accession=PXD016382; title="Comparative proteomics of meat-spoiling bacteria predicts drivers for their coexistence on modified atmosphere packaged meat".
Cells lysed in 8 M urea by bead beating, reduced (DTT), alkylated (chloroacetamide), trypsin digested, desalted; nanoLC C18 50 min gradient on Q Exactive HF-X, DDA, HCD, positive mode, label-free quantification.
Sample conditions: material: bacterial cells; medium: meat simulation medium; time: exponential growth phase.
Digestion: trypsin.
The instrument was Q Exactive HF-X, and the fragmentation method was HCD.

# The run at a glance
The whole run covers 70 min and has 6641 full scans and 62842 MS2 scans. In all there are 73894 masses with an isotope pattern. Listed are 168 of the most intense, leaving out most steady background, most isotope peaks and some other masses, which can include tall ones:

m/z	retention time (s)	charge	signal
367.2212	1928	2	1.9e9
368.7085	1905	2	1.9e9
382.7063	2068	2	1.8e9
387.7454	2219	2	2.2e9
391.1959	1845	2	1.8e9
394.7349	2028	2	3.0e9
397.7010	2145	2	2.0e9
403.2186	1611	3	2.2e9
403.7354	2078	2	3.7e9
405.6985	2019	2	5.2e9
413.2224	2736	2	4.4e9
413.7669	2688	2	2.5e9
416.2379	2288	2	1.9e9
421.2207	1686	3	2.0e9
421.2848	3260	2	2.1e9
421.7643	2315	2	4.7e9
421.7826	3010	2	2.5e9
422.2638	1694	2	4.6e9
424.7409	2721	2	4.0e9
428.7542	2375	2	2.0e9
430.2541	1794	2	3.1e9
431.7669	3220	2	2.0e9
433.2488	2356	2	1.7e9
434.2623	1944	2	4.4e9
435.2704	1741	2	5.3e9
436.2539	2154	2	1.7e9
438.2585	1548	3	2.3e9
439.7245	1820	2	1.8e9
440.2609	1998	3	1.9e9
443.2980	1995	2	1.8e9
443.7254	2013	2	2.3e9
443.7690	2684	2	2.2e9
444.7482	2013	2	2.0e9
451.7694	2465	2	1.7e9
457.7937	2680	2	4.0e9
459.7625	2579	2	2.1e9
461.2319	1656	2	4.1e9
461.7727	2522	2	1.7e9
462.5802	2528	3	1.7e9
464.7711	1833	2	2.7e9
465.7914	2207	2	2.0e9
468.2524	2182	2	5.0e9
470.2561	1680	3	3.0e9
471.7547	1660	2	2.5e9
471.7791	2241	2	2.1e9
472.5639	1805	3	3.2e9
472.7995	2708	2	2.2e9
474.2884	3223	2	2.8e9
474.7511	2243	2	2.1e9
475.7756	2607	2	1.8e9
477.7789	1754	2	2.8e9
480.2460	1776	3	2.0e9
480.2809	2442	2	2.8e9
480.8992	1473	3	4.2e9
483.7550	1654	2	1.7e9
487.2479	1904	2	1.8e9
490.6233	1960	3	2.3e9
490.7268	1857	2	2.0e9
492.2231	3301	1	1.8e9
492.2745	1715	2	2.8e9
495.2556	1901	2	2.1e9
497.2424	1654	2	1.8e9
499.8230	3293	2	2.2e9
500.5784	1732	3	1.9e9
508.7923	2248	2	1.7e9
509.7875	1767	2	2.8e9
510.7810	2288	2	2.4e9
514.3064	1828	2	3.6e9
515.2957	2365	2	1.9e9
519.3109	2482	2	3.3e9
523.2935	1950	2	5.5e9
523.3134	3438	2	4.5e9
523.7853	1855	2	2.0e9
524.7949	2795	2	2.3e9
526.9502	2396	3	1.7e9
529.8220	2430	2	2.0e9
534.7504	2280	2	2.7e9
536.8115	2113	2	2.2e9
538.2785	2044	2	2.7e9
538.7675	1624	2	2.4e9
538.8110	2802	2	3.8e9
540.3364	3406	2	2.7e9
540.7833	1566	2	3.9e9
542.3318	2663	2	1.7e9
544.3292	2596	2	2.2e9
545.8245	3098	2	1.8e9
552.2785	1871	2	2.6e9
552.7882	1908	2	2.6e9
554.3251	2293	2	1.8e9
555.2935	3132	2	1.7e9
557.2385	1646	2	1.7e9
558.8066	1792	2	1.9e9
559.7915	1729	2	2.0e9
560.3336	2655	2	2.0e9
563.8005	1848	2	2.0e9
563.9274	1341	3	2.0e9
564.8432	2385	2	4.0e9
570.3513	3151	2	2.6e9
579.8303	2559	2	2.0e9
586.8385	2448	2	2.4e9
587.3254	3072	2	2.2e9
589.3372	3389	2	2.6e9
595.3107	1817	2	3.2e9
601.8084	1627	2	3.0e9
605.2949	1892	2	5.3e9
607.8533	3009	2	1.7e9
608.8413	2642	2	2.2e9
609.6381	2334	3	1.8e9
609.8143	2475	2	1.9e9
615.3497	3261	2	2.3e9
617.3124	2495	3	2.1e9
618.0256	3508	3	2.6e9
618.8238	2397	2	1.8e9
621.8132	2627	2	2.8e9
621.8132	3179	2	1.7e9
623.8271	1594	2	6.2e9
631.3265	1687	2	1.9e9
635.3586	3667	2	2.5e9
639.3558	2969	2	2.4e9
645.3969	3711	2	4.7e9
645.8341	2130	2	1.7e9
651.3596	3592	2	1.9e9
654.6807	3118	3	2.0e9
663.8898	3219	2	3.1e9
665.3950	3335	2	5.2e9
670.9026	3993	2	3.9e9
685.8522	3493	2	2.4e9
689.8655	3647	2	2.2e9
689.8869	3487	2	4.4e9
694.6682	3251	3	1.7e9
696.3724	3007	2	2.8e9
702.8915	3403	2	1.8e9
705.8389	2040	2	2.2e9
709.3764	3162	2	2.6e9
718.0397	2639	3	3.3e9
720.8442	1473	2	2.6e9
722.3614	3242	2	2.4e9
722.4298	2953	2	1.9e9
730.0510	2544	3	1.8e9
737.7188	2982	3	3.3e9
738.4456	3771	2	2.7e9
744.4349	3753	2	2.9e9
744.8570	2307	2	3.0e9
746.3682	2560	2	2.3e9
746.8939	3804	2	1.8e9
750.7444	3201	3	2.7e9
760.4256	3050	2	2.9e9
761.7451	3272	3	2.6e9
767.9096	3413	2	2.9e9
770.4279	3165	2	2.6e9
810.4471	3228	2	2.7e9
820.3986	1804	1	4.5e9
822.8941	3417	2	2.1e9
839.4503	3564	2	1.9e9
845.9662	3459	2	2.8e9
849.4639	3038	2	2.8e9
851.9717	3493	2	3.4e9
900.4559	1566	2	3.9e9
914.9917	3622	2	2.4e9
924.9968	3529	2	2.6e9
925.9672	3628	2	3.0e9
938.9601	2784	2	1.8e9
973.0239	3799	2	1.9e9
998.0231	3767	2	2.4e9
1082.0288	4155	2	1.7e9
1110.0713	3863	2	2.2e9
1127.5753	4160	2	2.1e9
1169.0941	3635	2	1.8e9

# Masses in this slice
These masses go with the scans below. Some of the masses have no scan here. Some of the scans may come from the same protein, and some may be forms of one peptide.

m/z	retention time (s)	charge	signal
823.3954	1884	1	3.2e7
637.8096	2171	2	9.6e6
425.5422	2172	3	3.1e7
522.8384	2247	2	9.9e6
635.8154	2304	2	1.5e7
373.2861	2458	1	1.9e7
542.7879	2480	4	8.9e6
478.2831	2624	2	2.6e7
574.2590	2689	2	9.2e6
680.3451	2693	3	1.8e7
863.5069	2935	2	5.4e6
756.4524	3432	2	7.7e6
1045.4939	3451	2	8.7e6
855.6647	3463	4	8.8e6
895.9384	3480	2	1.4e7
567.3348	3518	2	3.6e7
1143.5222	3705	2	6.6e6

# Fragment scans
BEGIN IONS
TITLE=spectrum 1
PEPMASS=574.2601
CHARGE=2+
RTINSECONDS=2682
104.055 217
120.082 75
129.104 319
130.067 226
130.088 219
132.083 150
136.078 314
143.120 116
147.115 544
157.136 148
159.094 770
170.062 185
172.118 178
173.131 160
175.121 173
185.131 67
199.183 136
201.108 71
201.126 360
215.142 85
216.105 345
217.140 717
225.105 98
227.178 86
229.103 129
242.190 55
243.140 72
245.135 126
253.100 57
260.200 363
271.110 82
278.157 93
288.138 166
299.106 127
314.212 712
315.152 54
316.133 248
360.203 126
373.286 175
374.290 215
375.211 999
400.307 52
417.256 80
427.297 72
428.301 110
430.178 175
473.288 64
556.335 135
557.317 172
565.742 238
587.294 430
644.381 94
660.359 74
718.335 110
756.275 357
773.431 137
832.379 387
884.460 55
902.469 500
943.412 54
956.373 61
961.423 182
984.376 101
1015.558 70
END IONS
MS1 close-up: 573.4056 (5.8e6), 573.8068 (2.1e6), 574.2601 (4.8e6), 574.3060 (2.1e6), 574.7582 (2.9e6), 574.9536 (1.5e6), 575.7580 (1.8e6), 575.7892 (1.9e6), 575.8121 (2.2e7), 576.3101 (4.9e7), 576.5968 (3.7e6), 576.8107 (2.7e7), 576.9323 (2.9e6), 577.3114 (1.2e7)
Peak annotations: 147.115 -> y1+, 278.157 -> y2+, 375.211 -> y3+, 587.294 -> y5+, 718.335 -> y6+, 832.379 -> y7+, 961.423 -> y8+, 316.133 -> b2+, 430.178 -> b3+, 129.104 -> y1-H2O+, 130.088 -> y1-NH3+, 943.412 -> y8-H2O+, 756.275 -> b6-NH3+, 984.376 -> b8-NH3+, 288.138 -> a2+, 565.742 -> precursor-NH3++, 104.055 -> immonium M, 159.094 -> immonium W
Top candidate: WENMPDPMK
Posterior probability: 99%
Lower-ranked matches: none in contention

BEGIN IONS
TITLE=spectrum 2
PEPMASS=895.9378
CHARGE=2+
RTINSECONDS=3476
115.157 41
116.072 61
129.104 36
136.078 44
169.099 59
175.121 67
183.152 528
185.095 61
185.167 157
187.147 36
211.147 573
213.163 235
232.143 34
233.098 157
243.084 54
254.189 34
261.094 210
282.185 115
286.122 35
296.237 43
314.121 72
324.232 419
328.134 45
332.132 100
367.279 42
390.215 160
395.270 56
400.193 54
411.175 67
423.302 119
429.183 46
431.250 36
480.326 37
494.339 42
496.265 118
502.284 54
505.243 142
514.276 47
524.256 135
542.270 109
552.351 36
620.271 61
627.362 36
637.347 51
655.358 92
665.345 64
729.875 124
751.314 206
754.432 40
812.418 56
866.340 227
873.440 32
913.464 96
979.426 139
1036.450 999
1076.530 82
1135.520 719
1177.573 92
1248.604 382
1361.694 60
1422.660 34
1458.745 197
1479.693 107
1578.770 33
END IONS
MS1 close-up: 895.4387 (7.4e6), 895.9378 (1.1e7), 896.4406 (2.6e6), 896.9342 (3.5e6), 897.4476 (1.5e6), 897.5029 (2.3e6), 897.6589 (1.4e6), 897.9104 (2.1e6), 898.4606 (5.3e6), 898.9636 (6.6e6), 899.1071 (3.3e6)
Peak annotations: 175.121 -> y1+, 390.215 -> y3+, 505.243 -> y4+, 620.271 -> y5+, 751.314 -> y6+, 866.340 -> y7+, 979.426 -> y8+, 1036.450 -> y9+, 1135.520 -> y10+, 1248.604 -> y11+, 1361.694 -> y12+, 1458.745 -> y13+, 729.875 -> y13++, 261.094 -> b2+, 332.132 -> b3+, 429.183 -> b4+, 542.270 -> b5+, 655.358 -> b6+, 754.432 -> b7+, 243.084 -> b2-H2O+, 314.121 -> b3-H2O+, 411.175 -> b4-H2O+, 524.256 -> b5-H2O+, 637.347 -> b6-H2O+, 233.098 -> a2+, 514.276 -> a5+, 627.362 -> a6+, 169.099 -> int. AP, 183.152 -> int. PI-CO, 185.167 -> int. IV-CO, 211.147 -> int. PI, 213.163 -> int. IV, 282.185 -> int. API, 324.232 -> int. PII, 395.270 -> int. APII, 423.302 -> int. PIIV, 480.326 -> int. PIIVG
Top candidate: EMAPIIVGLDMDDTNR picked at isotope +1
Posterior probability: 99%
Lower-ranked matches: none in contention

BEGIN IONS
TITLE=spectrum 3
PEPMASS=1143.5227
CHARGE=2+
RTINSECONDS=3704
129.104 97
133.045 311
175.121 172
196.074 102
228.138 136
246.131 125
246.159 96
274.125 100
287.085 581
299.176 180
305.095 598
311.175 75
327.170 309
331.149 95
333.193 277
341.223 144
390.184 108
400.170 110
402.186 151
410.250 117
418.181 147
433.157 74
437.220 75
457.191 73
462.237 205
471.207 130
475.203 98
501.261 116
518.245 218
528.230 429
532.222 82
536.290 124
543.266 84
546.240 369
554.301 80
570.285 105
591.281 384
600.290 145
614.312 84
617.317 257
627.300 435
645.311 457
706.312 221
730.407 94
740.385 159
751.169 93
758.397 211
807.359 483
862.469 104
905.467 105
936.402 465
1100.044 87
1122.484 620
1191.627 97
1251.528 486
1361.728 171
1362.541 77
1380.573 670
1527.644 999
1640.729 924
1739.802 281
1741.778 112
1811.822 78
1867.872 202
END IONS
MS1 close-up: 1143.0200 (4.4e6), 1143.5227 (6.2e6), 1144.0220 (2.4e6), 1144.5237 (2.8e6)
Peak annotations: 175.121 -> y1+, 246.159 -> y2+, 333.193 -> y3+, 462.237 -> y4+, 591.281 -> y5+, 706.312 -> y6+, 807.359 -> y7+, 936.402 -> y8+, 1122.484 -> y9+, 1251.528 -> y10+, 1380.573 -> y11+, 1527.644 -> y12+, 1640.729 -> y13+, 1739.802 -> y14+, 1867.872 -> y16+, 305.095 -> b3+, 418.181 -> b4+, 475.203 -> b5+, 546.240 -> b6+, 645.311 -> b7+, 758.397 -> b8+, 905.467 -> b9+, 287.085 -> b3-H2O+, 400.170 -> b4-H2O+, 457.191 -> b5-H2O+, 528.230 -> b6-H2O+, 627.300 -> b7-H2O+, 740.385 -> b8-H2O+, 390.184 -> a4+, 518.245 -> a6+, 617.317 -> a7+, 228.138 -> int. GAV, 246.131 -> int. C[Carbamidomethyl]I-CO, 274.125 -> int. C[Carbamidomethyl]I, 331.149 -> int. C[Carbamidomethyl]IG, 341.223 -> int. IGAV, 402.186 -> int. C[Carbamidomethyl]IGA, 133.045 -> immonium C(cam)
Top candidate: GSC[Carbamidomethyl]IGAVLFEEWETDEESAR picked at isotope +1
Posterior probability: 99%
Lower-ranked matches: none in contention

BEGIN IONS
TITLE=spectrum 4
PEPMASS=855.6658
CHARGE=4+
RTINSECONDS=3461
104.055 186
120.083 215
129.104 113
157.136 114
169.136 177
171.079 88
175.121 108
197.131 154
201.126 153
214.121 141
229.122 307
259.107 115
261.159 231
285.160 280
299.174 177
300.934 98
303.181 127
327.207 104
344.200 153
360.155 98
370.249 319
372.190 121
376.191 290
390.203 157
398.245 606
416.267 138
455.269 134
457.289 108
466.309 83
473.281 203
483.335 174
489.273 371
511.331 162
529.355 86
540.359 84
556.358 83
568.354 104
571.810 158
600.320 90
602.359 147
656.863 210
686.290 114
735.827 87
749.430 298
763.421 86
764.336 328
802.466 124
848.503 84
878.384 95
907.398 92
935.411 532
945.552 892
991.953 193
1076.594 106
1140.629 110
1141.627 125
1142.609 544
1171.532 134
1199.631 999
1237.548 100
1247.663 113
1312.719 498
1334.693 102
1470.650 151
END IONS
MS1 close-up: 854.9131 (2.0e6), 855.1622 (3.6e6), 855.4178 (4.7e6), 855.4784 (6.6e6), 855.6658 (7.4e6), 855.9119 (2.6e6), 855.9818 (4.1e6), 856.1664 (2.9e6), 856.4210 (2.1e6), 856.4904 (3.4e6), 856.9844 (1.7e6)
Peak annotations: 261.159 -> y2+, 390.203 -> y3+, 489.273 -> y4+, 602.359 -> y5+, 749.430 -> y6+, 848.503 -> y7+, 945.552 -> y8+, 473.281 -> y8++, 1076.594 -> y9+, 1247.663 -> y11+, 1334.693 -> y12+, 229.122 -> b2+, 376.191 -> b3+, 686.290 -> b11++, 1470.650 -> b12+, 735.827 -> b12++, 764.336 -> b13++, 878.384 -> b15++, 935.411 -> b17++, 991.953 -> b18++, 1171.532 -> b22++, 129.104 -> y1-H2O+, 372.190 -> y3-H2O+, 201.126 -> a2+, 169.136 -> int. PV-CO, 197.131 -> int. PV, 259.107 -> int. SGN, 344.200 -> int. PVF, 360.155 -> int. TSGN, 457.289 -> int. PVFI, 556.358 -> int. PVFIV, 104.055 -> immonium M, 120.083 -> immonium F
Top candidate: VEFMPC[Carbamidomethyl]HHFDAVGPMGGITSGNMPVFIVENK picked at isotope +2
Posterior probability: 99%
Lower-ranked matches: none in contention

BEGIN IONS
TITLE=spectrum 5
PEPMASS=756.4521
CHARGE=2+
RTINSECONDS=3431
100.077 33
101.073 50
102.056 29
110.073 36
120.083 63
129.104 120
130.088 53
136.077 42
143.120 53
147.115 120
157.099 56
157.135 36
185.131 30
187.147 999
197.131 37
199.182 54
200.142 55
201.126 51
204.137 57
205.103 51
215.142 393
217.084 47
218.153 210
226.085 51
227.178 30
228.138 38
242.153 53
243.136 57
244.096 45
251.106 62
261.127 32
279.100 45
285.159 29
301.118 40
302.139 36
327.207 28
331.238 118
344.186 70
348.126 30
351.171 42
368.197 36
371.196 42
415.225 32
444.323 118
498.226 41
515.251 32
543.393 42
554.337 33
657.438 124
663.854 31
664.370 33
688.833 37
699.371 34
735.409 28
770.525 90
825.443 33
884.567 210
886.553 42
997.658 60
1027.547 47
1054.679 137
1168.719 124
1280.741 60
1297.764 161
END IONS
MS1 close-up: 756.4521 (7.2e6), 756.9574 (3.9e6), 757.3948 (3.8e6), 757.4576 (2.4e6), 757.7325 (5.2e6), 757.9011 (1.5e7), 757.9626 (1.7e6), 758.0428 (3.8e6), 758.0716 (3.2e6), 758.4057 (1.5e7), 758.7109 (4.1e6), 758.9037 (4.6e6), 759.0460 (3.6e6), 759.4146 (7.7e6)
Peak annotations: 147.115 -> y1+, 218.153 -> y2+, 331.238 -> y3+, 444.323 -> y4+, 543.393 -> y5+, 657.438 -> y6+, 770.525 -> y7+, 884.567 -> y8+, 997.658 -> y9+, 1054.679 -> y10+, 1168.719 -> y11+, 1297.764 -> y12+, 215.142 -> b2+, 344.186 -> b3+, 515.251 -> b5+, 129.104 -> y1-H2O+, 130.088 -> y1-NH3+, 200.142 -> y2-H2O+, 201.126 -> y2-NH3+, 1280.741 -> y12-NH3+, 197.131 -> b2-H2O+, 498.226 -> b5-NH3+, 187.147 -> a2+, 157.135 -> int. IA-CO, 185.131 -> int. IA, 199.182 -> int. LI-CO, 226.085 -> int. EN-H2O, 227.178 -> int. LI, 228.138 -> int. LN, 243.136 -> int. IE, 244.096 -> int. EN, 285.159 -> int. NGL, 301.118 -> int. ENG, 327.207 -> int. LNV, 102.056 -> immonium E
Top candidate: TIENGLNLNVLIAK
Posterior probability: 99%
Lower-ranked matches: none in contention

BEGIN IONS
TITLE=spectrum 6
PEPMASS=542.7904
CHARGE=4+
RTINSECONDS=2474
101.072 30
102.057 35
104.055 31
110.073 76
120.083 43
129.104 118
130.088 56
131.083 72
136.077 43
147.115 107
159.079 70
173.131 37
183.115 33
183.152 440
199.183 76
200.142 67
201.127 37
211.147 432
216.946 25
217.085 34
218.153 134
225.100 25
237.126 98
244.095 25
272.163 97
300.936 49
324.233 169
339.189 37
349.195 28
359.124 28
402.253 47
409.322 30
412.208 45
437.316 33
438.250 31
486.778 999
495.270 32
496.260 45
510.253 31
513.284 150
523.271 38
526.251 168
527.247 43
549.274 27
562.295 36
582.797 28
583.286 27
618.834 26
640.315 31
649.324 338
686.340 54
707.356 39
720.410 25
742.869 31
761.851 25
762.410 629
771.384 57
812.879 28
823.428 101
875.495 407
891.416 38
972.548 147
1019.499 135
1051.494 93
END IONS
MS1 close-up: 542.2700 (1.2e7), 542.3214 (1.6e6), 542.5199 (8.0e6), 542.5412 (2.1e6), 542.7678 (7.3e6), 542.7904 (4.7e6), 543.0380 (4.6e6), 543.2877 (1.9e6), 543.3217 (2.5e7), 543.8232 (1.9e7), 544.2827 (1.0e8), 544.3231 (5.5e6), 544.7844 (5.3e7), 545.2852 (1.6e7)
Peak annotations: 147.115 -> y1+, 1019.499 -> y8+, 510.253 -> y8++, 707.356 -> y12++, 742.869 -> y13++, 771.384 -> y14++, 200.142 -> b2+, 513.284 -> b6+, 129.104 -> y1-H2O+, 130.088 -> y1-NH3+, 183.115 -> b2-NH3+, 495.270 -> b6-H2O+, 496.260 -> b6-NH3+, 101.072 -> immonium Q, 102.057 -> immonium E, 110.073 -> immonium H, 120.083 -> immonium F
Top candidate: KAGAGQIGAGTVHPPIEC[Carbamidomethyl]FEK picked at isotope +1
Posterior probability: 90%
Lower-ranked matches: none in contention

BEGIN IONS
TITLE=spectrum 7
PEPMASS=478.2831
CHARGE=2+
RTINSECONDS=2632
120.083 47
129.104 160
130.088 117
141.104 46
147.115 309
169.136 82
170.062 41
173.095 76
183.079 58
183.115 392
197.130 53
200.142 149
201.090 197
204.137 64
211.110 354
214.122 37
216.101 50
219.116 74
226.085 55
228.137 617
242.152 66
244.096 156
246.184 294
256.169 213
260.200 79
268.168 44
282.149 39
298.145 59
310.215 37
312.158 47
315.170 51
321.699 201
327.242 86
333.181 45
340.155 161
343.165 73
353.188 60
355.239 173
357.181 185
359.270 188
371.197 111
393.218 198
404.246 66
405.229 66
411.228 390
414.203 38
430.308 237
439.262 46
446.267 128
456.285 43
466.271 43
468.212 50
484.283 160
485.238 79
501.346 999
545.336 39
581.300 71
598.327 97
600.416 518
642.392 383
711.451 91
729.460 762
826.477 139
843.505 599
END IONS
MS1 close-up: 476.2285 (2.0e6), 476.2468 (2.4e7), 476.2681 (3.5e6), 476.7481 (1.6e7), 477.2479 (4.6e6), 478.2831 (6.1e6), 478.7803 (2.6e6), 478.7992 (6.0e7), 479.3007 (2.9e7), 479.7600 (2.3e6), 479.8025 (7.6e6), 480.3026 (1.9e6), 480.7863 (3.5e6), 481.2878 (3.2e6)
Peak annotations: 147.115 -> y1+, 204.137 -> y2+, 333.181 -> y3+, 446.267 -> y4+, 545.336 -> y5+, 642.392 -> y6+, 321.699 -> y6++, 201.090 -> b2+, 411.228 -> b4+, 129.104 -> y1-H2O+, 130.088 -> y1-NH3+, 315.170 -> y3-H2O+, 183.079 -> b2-H2O+, 393.218 -> b4-H2O+, 173.095 -> a2+, 310.215 -> int. IPV, 439.262 -> int. PVLE
Top candidate: EAIPVLEGK
Posterior probability: 99%
Lower-ranked matches: none in contention
Another precursor seems to contribute: LNEVAALVK, 2+, precursor 478.80. Ions: 228.137 -> b2+, 246.184 -> y2+, 357.181 -> b3+, 359.270 -> y3+, 430.308 -> y4+, 501.346 -> y5+, 598.327 -> b6+, 600.416 -> y6+, 729.460 -> y7+, 843.505 -> y8+

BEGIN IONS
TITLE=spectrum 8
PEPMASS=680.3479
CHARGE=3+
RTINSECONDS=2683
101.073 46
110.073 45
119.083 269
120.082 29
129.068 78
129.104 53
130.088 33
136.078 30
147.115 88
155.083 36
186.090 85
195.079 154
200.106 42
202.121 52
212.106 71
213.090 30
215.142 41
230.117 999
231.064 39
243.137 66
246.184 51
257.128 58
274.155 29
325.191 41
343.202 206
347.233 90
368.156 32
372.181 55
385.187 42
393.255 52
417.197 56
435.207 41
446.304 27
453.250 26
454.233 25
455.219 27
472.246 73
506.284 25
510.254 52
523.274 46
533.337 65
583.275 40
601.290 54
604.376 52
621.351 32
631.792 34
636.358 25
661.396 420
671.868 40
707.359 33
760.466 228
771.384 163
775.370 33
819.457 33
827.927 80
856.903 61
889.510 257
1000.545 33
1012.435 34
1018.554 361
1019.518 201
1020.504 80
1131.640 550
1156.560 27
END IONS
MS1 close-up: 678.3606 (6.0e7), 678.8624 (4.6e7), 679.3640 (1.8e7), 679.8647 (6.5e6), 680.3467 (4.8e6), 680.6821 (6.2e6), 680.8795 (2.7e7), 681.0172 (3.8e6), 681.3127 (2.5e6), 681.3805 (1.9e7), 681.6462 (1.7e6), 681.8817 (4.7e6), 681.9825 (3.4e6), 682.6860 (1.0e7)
Peak annotations: 147.115 -> y1+, 510.254 -> y8++, 1156.560 -> y9+, 707.359 -> y12++, 771.384 -> y14++, 827.927 -> y15++, 129.068 -> b2+, 200.106 -> b3+, 257.128 -> b4+, 385.187 -> b5+, 129.104 -> y1-H2O+, 130.088 -> y1-NH3+, 101.073 -> a2+, 110.073 -> immonium H, 120.082 -> immonium F
Top candidate: AGAGQIGAGTVHPPIEC[Carbamidomethyl]FEK
Posterior probability: 90%
Lower-ranked matches: none in contention

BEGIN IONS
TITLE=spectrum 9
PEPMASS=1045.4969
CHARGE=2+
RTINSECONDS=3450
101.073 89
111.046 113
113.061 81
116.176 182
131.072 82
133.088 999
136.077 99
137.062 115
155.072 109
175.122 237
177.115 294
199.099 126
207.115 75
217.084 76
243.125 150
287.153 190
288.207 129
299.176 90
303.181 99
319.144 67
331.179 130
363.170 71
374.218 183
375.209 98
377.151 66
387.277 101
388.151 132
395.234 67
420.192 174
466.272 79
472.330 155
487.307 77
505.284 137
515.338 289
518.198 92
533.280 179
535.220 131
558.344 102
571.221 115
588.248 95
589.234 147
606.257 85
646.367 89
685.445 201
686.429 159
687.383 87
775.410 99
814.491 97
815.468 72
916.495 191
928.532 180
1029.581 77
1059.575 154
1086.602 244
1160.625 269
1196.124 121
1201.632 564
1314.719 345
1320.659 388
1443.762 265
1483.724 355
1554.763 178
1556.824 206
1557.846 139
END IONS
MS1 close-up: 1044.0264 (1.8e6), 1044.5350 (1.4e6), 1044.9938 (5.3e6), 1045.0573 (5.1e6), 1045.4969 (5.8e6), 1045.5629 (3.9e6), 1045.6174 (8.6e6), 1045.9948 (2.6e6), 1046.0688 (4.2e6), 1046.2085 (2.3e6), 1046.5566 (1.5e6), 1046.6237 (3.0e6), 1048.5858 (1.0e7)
Peak annotations: 175.122 -> y1+, 288.207 -> y2+, 387.277 -> y3+, 515.338 -> y5+, 685.445 -> y7+, 814.491 -> y8+, 928.532 -> y9+, 1059.575 -> y10+, 1160.625 -> y11+, 1320.659 -> y12+, 1483.724 -> y13+, 1554.763 -> y14+, 217.084 -> b2+, 388.151 -> b4+, 535.220 -> b5+, 606.257 -> b6+, 518.198 -> b5-NH3+, 588.248 -> b6-H2O+, 589.234 -> b6-NH3+, 299.176 -> int. GIGA, 319.144 -> int. GNF, 136.077 -> immonium Y
Top candidate: TDGNFAYC[Carbamidomethyl]TMNEGIGAVLR picked at isotope +1
Posterior probability: 99%
Lower-ranked matches: none in contention

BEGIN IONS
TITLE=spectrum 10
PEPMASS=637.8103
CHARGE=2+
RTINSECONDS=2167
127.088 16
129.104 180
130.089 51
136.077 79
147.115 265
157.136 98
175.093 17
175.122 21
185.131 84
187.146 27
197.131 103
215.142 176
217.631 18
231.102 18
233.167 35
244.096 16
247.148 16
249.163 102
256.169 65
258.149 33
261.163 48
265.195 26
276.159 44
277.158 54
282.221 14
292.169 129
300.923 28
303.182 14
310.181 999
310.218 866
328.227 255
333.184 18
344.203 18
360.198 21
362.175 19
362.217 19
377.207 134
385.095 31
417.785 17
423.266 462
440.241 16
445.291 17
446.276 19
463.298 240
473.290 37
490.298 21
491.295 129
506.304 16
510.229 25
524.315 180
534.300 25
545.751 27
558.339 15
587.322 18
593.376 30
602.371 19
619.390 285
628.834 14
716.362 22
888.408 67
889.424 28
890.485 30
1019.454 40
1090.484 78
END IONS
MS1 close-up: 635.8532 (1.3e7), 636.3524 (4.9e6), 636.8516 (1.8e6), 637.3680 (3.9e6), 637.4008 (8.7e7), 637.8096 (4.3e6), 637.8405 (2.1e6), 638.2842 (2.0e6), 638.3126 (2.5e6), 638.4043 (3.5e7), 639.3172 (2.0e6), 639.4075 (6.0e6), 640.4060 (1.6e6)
Peak annotations: 175.122 -> y1+, 303.182 -> y2+, 440.241 -> y3+, 716.362 -> y5+, 888.408 -> y7+, 1019.454 -> y8+, 510.229 -> y8++, 1090.484 -> y9+, 545.751 -> y9++, 185.131 -> b2+, 256.169 -> b3+, 157.136 -> a2+
Top candidate: AIAMGDEFHQR
Posterior probability: 90%
Lower-ranked matches: none in contention

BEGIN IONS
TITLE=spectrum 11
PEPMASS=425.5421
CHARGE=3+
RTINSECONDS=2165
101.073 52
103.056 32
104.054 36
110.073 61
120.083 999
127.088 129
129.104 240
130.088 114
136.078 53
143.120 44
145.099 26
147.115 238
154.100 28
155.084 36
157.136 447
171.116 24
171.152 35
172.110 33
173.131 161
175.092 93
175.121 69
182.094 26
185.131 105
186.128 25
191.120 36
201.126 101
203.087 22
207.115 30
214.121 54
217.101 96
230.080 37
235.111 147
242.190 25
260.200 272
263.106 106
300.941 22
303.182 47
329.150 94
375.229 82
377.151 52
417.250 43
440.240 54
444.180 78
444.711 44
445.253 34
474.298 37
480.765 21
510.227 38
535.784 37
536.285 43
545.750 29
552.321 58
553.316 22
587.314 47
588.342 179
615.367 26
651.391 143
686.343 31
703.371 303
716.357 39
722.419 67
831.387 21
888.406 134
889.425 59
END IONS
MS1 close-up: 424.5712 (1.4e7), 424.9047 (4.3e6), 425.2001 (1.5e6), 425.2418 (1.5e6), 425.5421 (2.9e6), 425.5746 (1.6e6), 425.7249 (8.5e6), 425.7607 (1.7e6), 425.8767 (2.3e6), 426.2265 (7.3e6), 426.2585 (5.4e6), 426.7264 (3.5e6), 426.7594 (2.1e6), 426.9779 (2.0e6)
Same neutral mass as scan 10, at another charge and at about the same time. Shared peaks include that scan's b2+, y1+, y2+, y3+, y5+, y7+, y8++ and y9++.
Peak annotations: 175.121 -> y1+, 303.182 -> y2+, 440.240 -> y3+, 587.314 -> y4+, 716.357 -> y5+, 831.387 -> y6+, 888.406 -> y7+, 444.711 -> y7++, 510.227 -> y8++, 545.750 -> y9++, 185.131 -> b2+, 157.136 -> a2+, 101.073 -> immonium Q, 104.054 -> immonium M, 110.073 -> immonium H, 120.083 -> immonium F
Top candidate: AIAMGDEFHQR
Posterior probability: 99%
Lower-ranked matches: none in contention
Another precursor seems to contribute: FDNVDIK, 2+, precursor 425.73. Ions: 147.115 -> y1+, 260.200 -> y2+, 263.106 -> b2+, 375.229 -> y3+, 377.151 -> b3+, 474.298 -> y4+, 588.342 -> y5+, 703.371 -> y6+

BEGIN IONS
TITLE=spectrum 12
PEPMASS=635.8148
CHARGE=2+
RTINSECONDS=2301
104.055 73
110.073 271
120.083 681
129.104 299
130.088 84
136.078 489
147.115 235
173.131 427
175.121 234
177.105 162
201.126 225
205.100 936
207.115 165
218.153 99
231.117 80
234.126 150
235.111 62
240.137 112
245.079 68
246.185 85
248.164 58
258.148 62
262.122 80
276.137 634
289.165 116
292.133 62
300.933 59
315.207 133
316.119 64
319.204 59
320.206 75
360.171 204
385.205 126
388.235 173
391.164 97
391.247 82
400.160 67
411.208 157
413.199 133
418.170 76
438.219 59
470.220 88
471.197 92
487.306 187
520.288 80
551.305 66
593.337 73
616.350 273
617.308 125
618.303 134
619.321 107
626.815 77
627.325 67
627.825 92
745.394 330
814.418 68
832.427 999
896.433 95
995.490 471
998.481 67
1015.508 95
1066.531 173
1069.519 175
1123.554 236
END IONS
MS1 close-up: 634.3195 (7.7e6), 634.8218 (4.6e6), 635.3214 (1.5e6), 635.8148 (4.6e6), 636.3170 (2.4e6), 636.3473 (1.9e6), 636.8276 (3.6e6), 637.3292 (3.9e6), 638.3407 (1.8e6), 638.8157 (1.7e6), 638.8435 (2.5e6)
Peak annotations: 175.121 -> y1+, 289.165 -> y2+, 388.235 -> y3+, 487.306 -> y4+, 616.350 -> y5+, 745.394 -> y6+, 832.427 -> y7+, 995.490 -> y8+, 1066.531 -> y9+, 1123.554 -> y10+, 205.100 -> b2+, 276.137 -> b3+, 814.418 -> y7-H2O+, 177.105 -> a2+, 626.815 -> precursor-H2O++, 207.115 -> int. AY-CO, 235.111 -> int. AY, 292.133 -> int. GAY, 120.083 -> immonium F, 136.078 -> immonium Y
Top candidate: FGAYSEEVVNR
Posterior probability: 99%
Lower-ranked matches: none in contention

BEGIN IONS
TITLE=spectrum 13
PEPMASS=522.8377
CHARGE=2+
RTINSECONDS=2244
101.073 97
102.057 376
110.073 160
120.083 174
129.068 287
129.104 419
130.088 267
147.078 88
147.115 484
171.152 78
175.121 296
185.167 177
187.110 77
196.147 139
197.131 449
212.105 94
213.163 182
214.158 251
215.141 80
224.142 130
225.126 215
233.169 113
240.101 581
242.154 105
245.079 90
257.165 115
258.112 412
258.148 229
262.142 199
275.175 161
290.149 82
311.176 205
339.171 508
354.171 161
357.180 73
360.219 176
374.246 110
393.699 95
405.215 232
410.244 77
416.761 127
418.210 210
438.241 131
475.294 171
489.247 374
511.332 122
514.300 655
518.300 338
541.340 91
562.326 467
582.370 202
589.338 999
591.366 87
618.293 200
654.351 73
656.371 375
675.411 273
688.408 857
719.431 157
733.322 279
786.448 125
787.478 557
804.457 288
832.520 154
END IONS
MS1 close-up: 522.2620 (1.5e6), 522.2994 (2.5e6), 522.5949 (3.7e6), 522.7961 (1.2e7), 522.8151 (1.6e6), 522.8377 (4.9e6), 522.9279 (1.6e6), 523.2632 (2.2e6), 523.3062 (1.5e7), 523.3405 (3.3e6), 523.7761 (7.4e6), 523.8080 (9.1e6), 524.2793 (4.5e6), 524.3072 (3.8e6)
Peak annotations: 147.115 -> y1+, 511.332 -> y5+, 582.370 -> y6+, 719.431 -> y7+, 360.219 -> y7++, 832.520 -> y8+, 416.761 -> y8++, 213.163 -> b2+, 591.366 -> b6+, 129.104 -> y1-H2O+, 130.088 -> y1-NH3+, 185.167 -> a2+, 110.073 -> immonium H
Top candidate: VLLHAGPPIK
Posterior probability: 99%
Lower-ranked matches: none in contention
Another precursor seems to contribute: EQVVALTER, 2+, precursor 522.79. Ions: 175.121 -> y1+, 258.112 -> b2+, 357.180 -> b3+, 405.215 -> y3+, 518.300 -> y4+, 589.338 -> y5+, 688.408 -> y6+, 787.478 -> y7+

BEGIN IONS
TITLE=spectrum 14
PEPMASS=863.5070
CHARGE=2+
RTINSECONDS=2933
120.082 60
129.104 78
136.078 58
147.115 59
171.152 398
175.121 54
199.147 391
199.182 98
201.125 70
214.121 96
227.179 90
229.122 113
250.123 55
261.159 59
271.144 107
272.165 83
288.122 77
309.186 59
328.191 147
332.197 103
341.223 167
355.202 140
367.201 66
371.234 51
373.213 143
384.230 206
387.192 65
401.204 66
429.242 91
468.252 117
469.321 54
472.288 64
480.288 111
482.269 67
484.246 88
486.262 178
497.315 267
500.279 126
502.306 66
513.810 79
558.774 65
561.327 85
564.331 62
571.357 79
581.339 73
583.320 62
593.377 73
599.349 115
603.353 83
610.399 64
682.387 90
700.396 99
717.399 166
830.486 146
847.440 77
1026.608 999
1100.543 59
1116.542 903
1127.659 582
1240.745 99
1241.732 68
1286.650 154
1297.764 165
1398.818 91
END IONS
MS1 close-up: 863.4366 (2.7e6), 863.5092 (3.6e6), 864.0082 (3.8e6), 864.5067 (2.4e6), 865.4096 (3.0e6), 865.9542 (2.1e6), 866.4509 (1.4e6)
Peak annotations: 147.115 -> y1+, 261.159 -> y2+, 332.197 -> y3+, 502.306 -> y5+, 603.353 -> y6+, 717.399 -> y7+, 830.486 -> y8+, 1026.608 -> y10+, 513.810 -> y10++, 1127.659 -> y11+, 564.331 -> y11++, 1240.745 -> y12+, 1297.764 -> y13+, 1398.818 -> y14+, 199.147 -> b2+, 328.191 -> b3+, 429.242 -> b4+, 486.262 -> b5+, 599.349 -> b6+, 700.396 -> b7+, 129.104 -> y1-H2O+, 468.252 -> b5-H2O+, 581.339 -> b6-H2O+, 682.387 -> b7-H2O+, 171.152 -> a2+, 571.357 -> a6+, 201.125 -> int. VE-CO, 229.122 -> int. VE, 272.165 -> int. TGI, 288.122 -> int. ETG, 373.213 -> int. TGIT, 387.192 -> int. VETG
Top candidate: VVETGITPVINTGIANK
Posterior probability: 99%
Lower-ranked matches: none in contention
Another precursor seems to contribute: IINVGIPGDTTNGGLER, 2+, precursor 863.47. Ions: 175.121 -> y1+, 227.179 -> b2+, 341.223 -> b3+, 497.315 -> b5+, 610.399 -> b6+, 847.440 -> y8+, 1116.542 -> y11+, 1286.650 -> y13+

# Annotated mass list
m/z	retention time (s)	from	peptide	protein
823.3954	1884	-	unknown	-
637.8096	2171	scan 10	AIAMGDEFHQR	DUF1116 domain-containing protein (A0AAW9K2I0)
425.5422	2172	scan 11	AIAMGDEFHQR	DUF1116 domain-containing protein (A0AAW9K2I0)
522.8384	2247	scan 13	VLLHAGPPIK	DUF1116 domain-containing protein (A0AAW9K2I0)
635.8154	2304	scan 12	FGAYSEEVVNR	DUF1116 domain-containing protein (A0AAW9K2I0)
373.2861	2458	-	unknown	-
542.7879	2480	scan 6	KAGAGQIGAGTVHPPIEC[Carbamidomethyl]FEK picked at isotope +1	DUF1116 domain-containing protein (A0AAW9K2I0)
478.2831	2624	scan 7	EAIPVLEGK	DUF1116 domain-containing protein (A0AAW9K2I0)
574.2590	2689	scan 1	WENMPDPMK	DUF1116 domain-containing protein (A0AAW9K2I0)
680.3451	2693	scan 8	AGAGQIGAGTVHPPIEC[Carbamidomethyl]FEK	DUF1116 domain-containing protein (A0AAW9K2I0)
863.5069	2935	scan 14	VVETGITPVINTGIANK	DUF1116 domain-containing protein (A0AAW9K2I0)
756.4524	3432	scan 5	TIENGLNLNVLIAK	DUF1116 domain-containing protein (A0AAW9K2I0)
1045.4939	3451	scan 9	TDGNFAYC[Carbamidomethyl]TMNEGIGAVLR picked at isotope +1	DUF1116 domain-containing protein (A0AAW9K2I0)
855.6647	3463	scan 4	VEFMPC[Carbamidomethyl]HHFDAVGPMGGITSGNMPVFIVENK picked at isotope +2	DUF1116 domain-containing protein (A0AAW9K2I0)
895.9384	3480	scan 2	EMAPIIVGLDMDDTNR picked at isotope +1	DUF1116 domain-containing protein (A0AAW9K2I0)
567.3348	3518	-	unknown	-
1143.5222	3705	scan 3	GSC[Carbamidomethyl]IGAVLFEEWETDEESAR picked at isotope +1	DUF1116 domain-containing protein (A0AAW9K2I0)

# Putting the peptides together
- Scans 1, 2, 3, 4, 5, 6, 7, 8, 9, 10, 11, 12, 13 and 14: 13 peptides of DUF1116 domain-containing protein (RAK27_04675, A0AAW9K2I0). These scans cover residues 32-79, 87-147, 165-189, 200-215 and 370-407 of its 420 residues.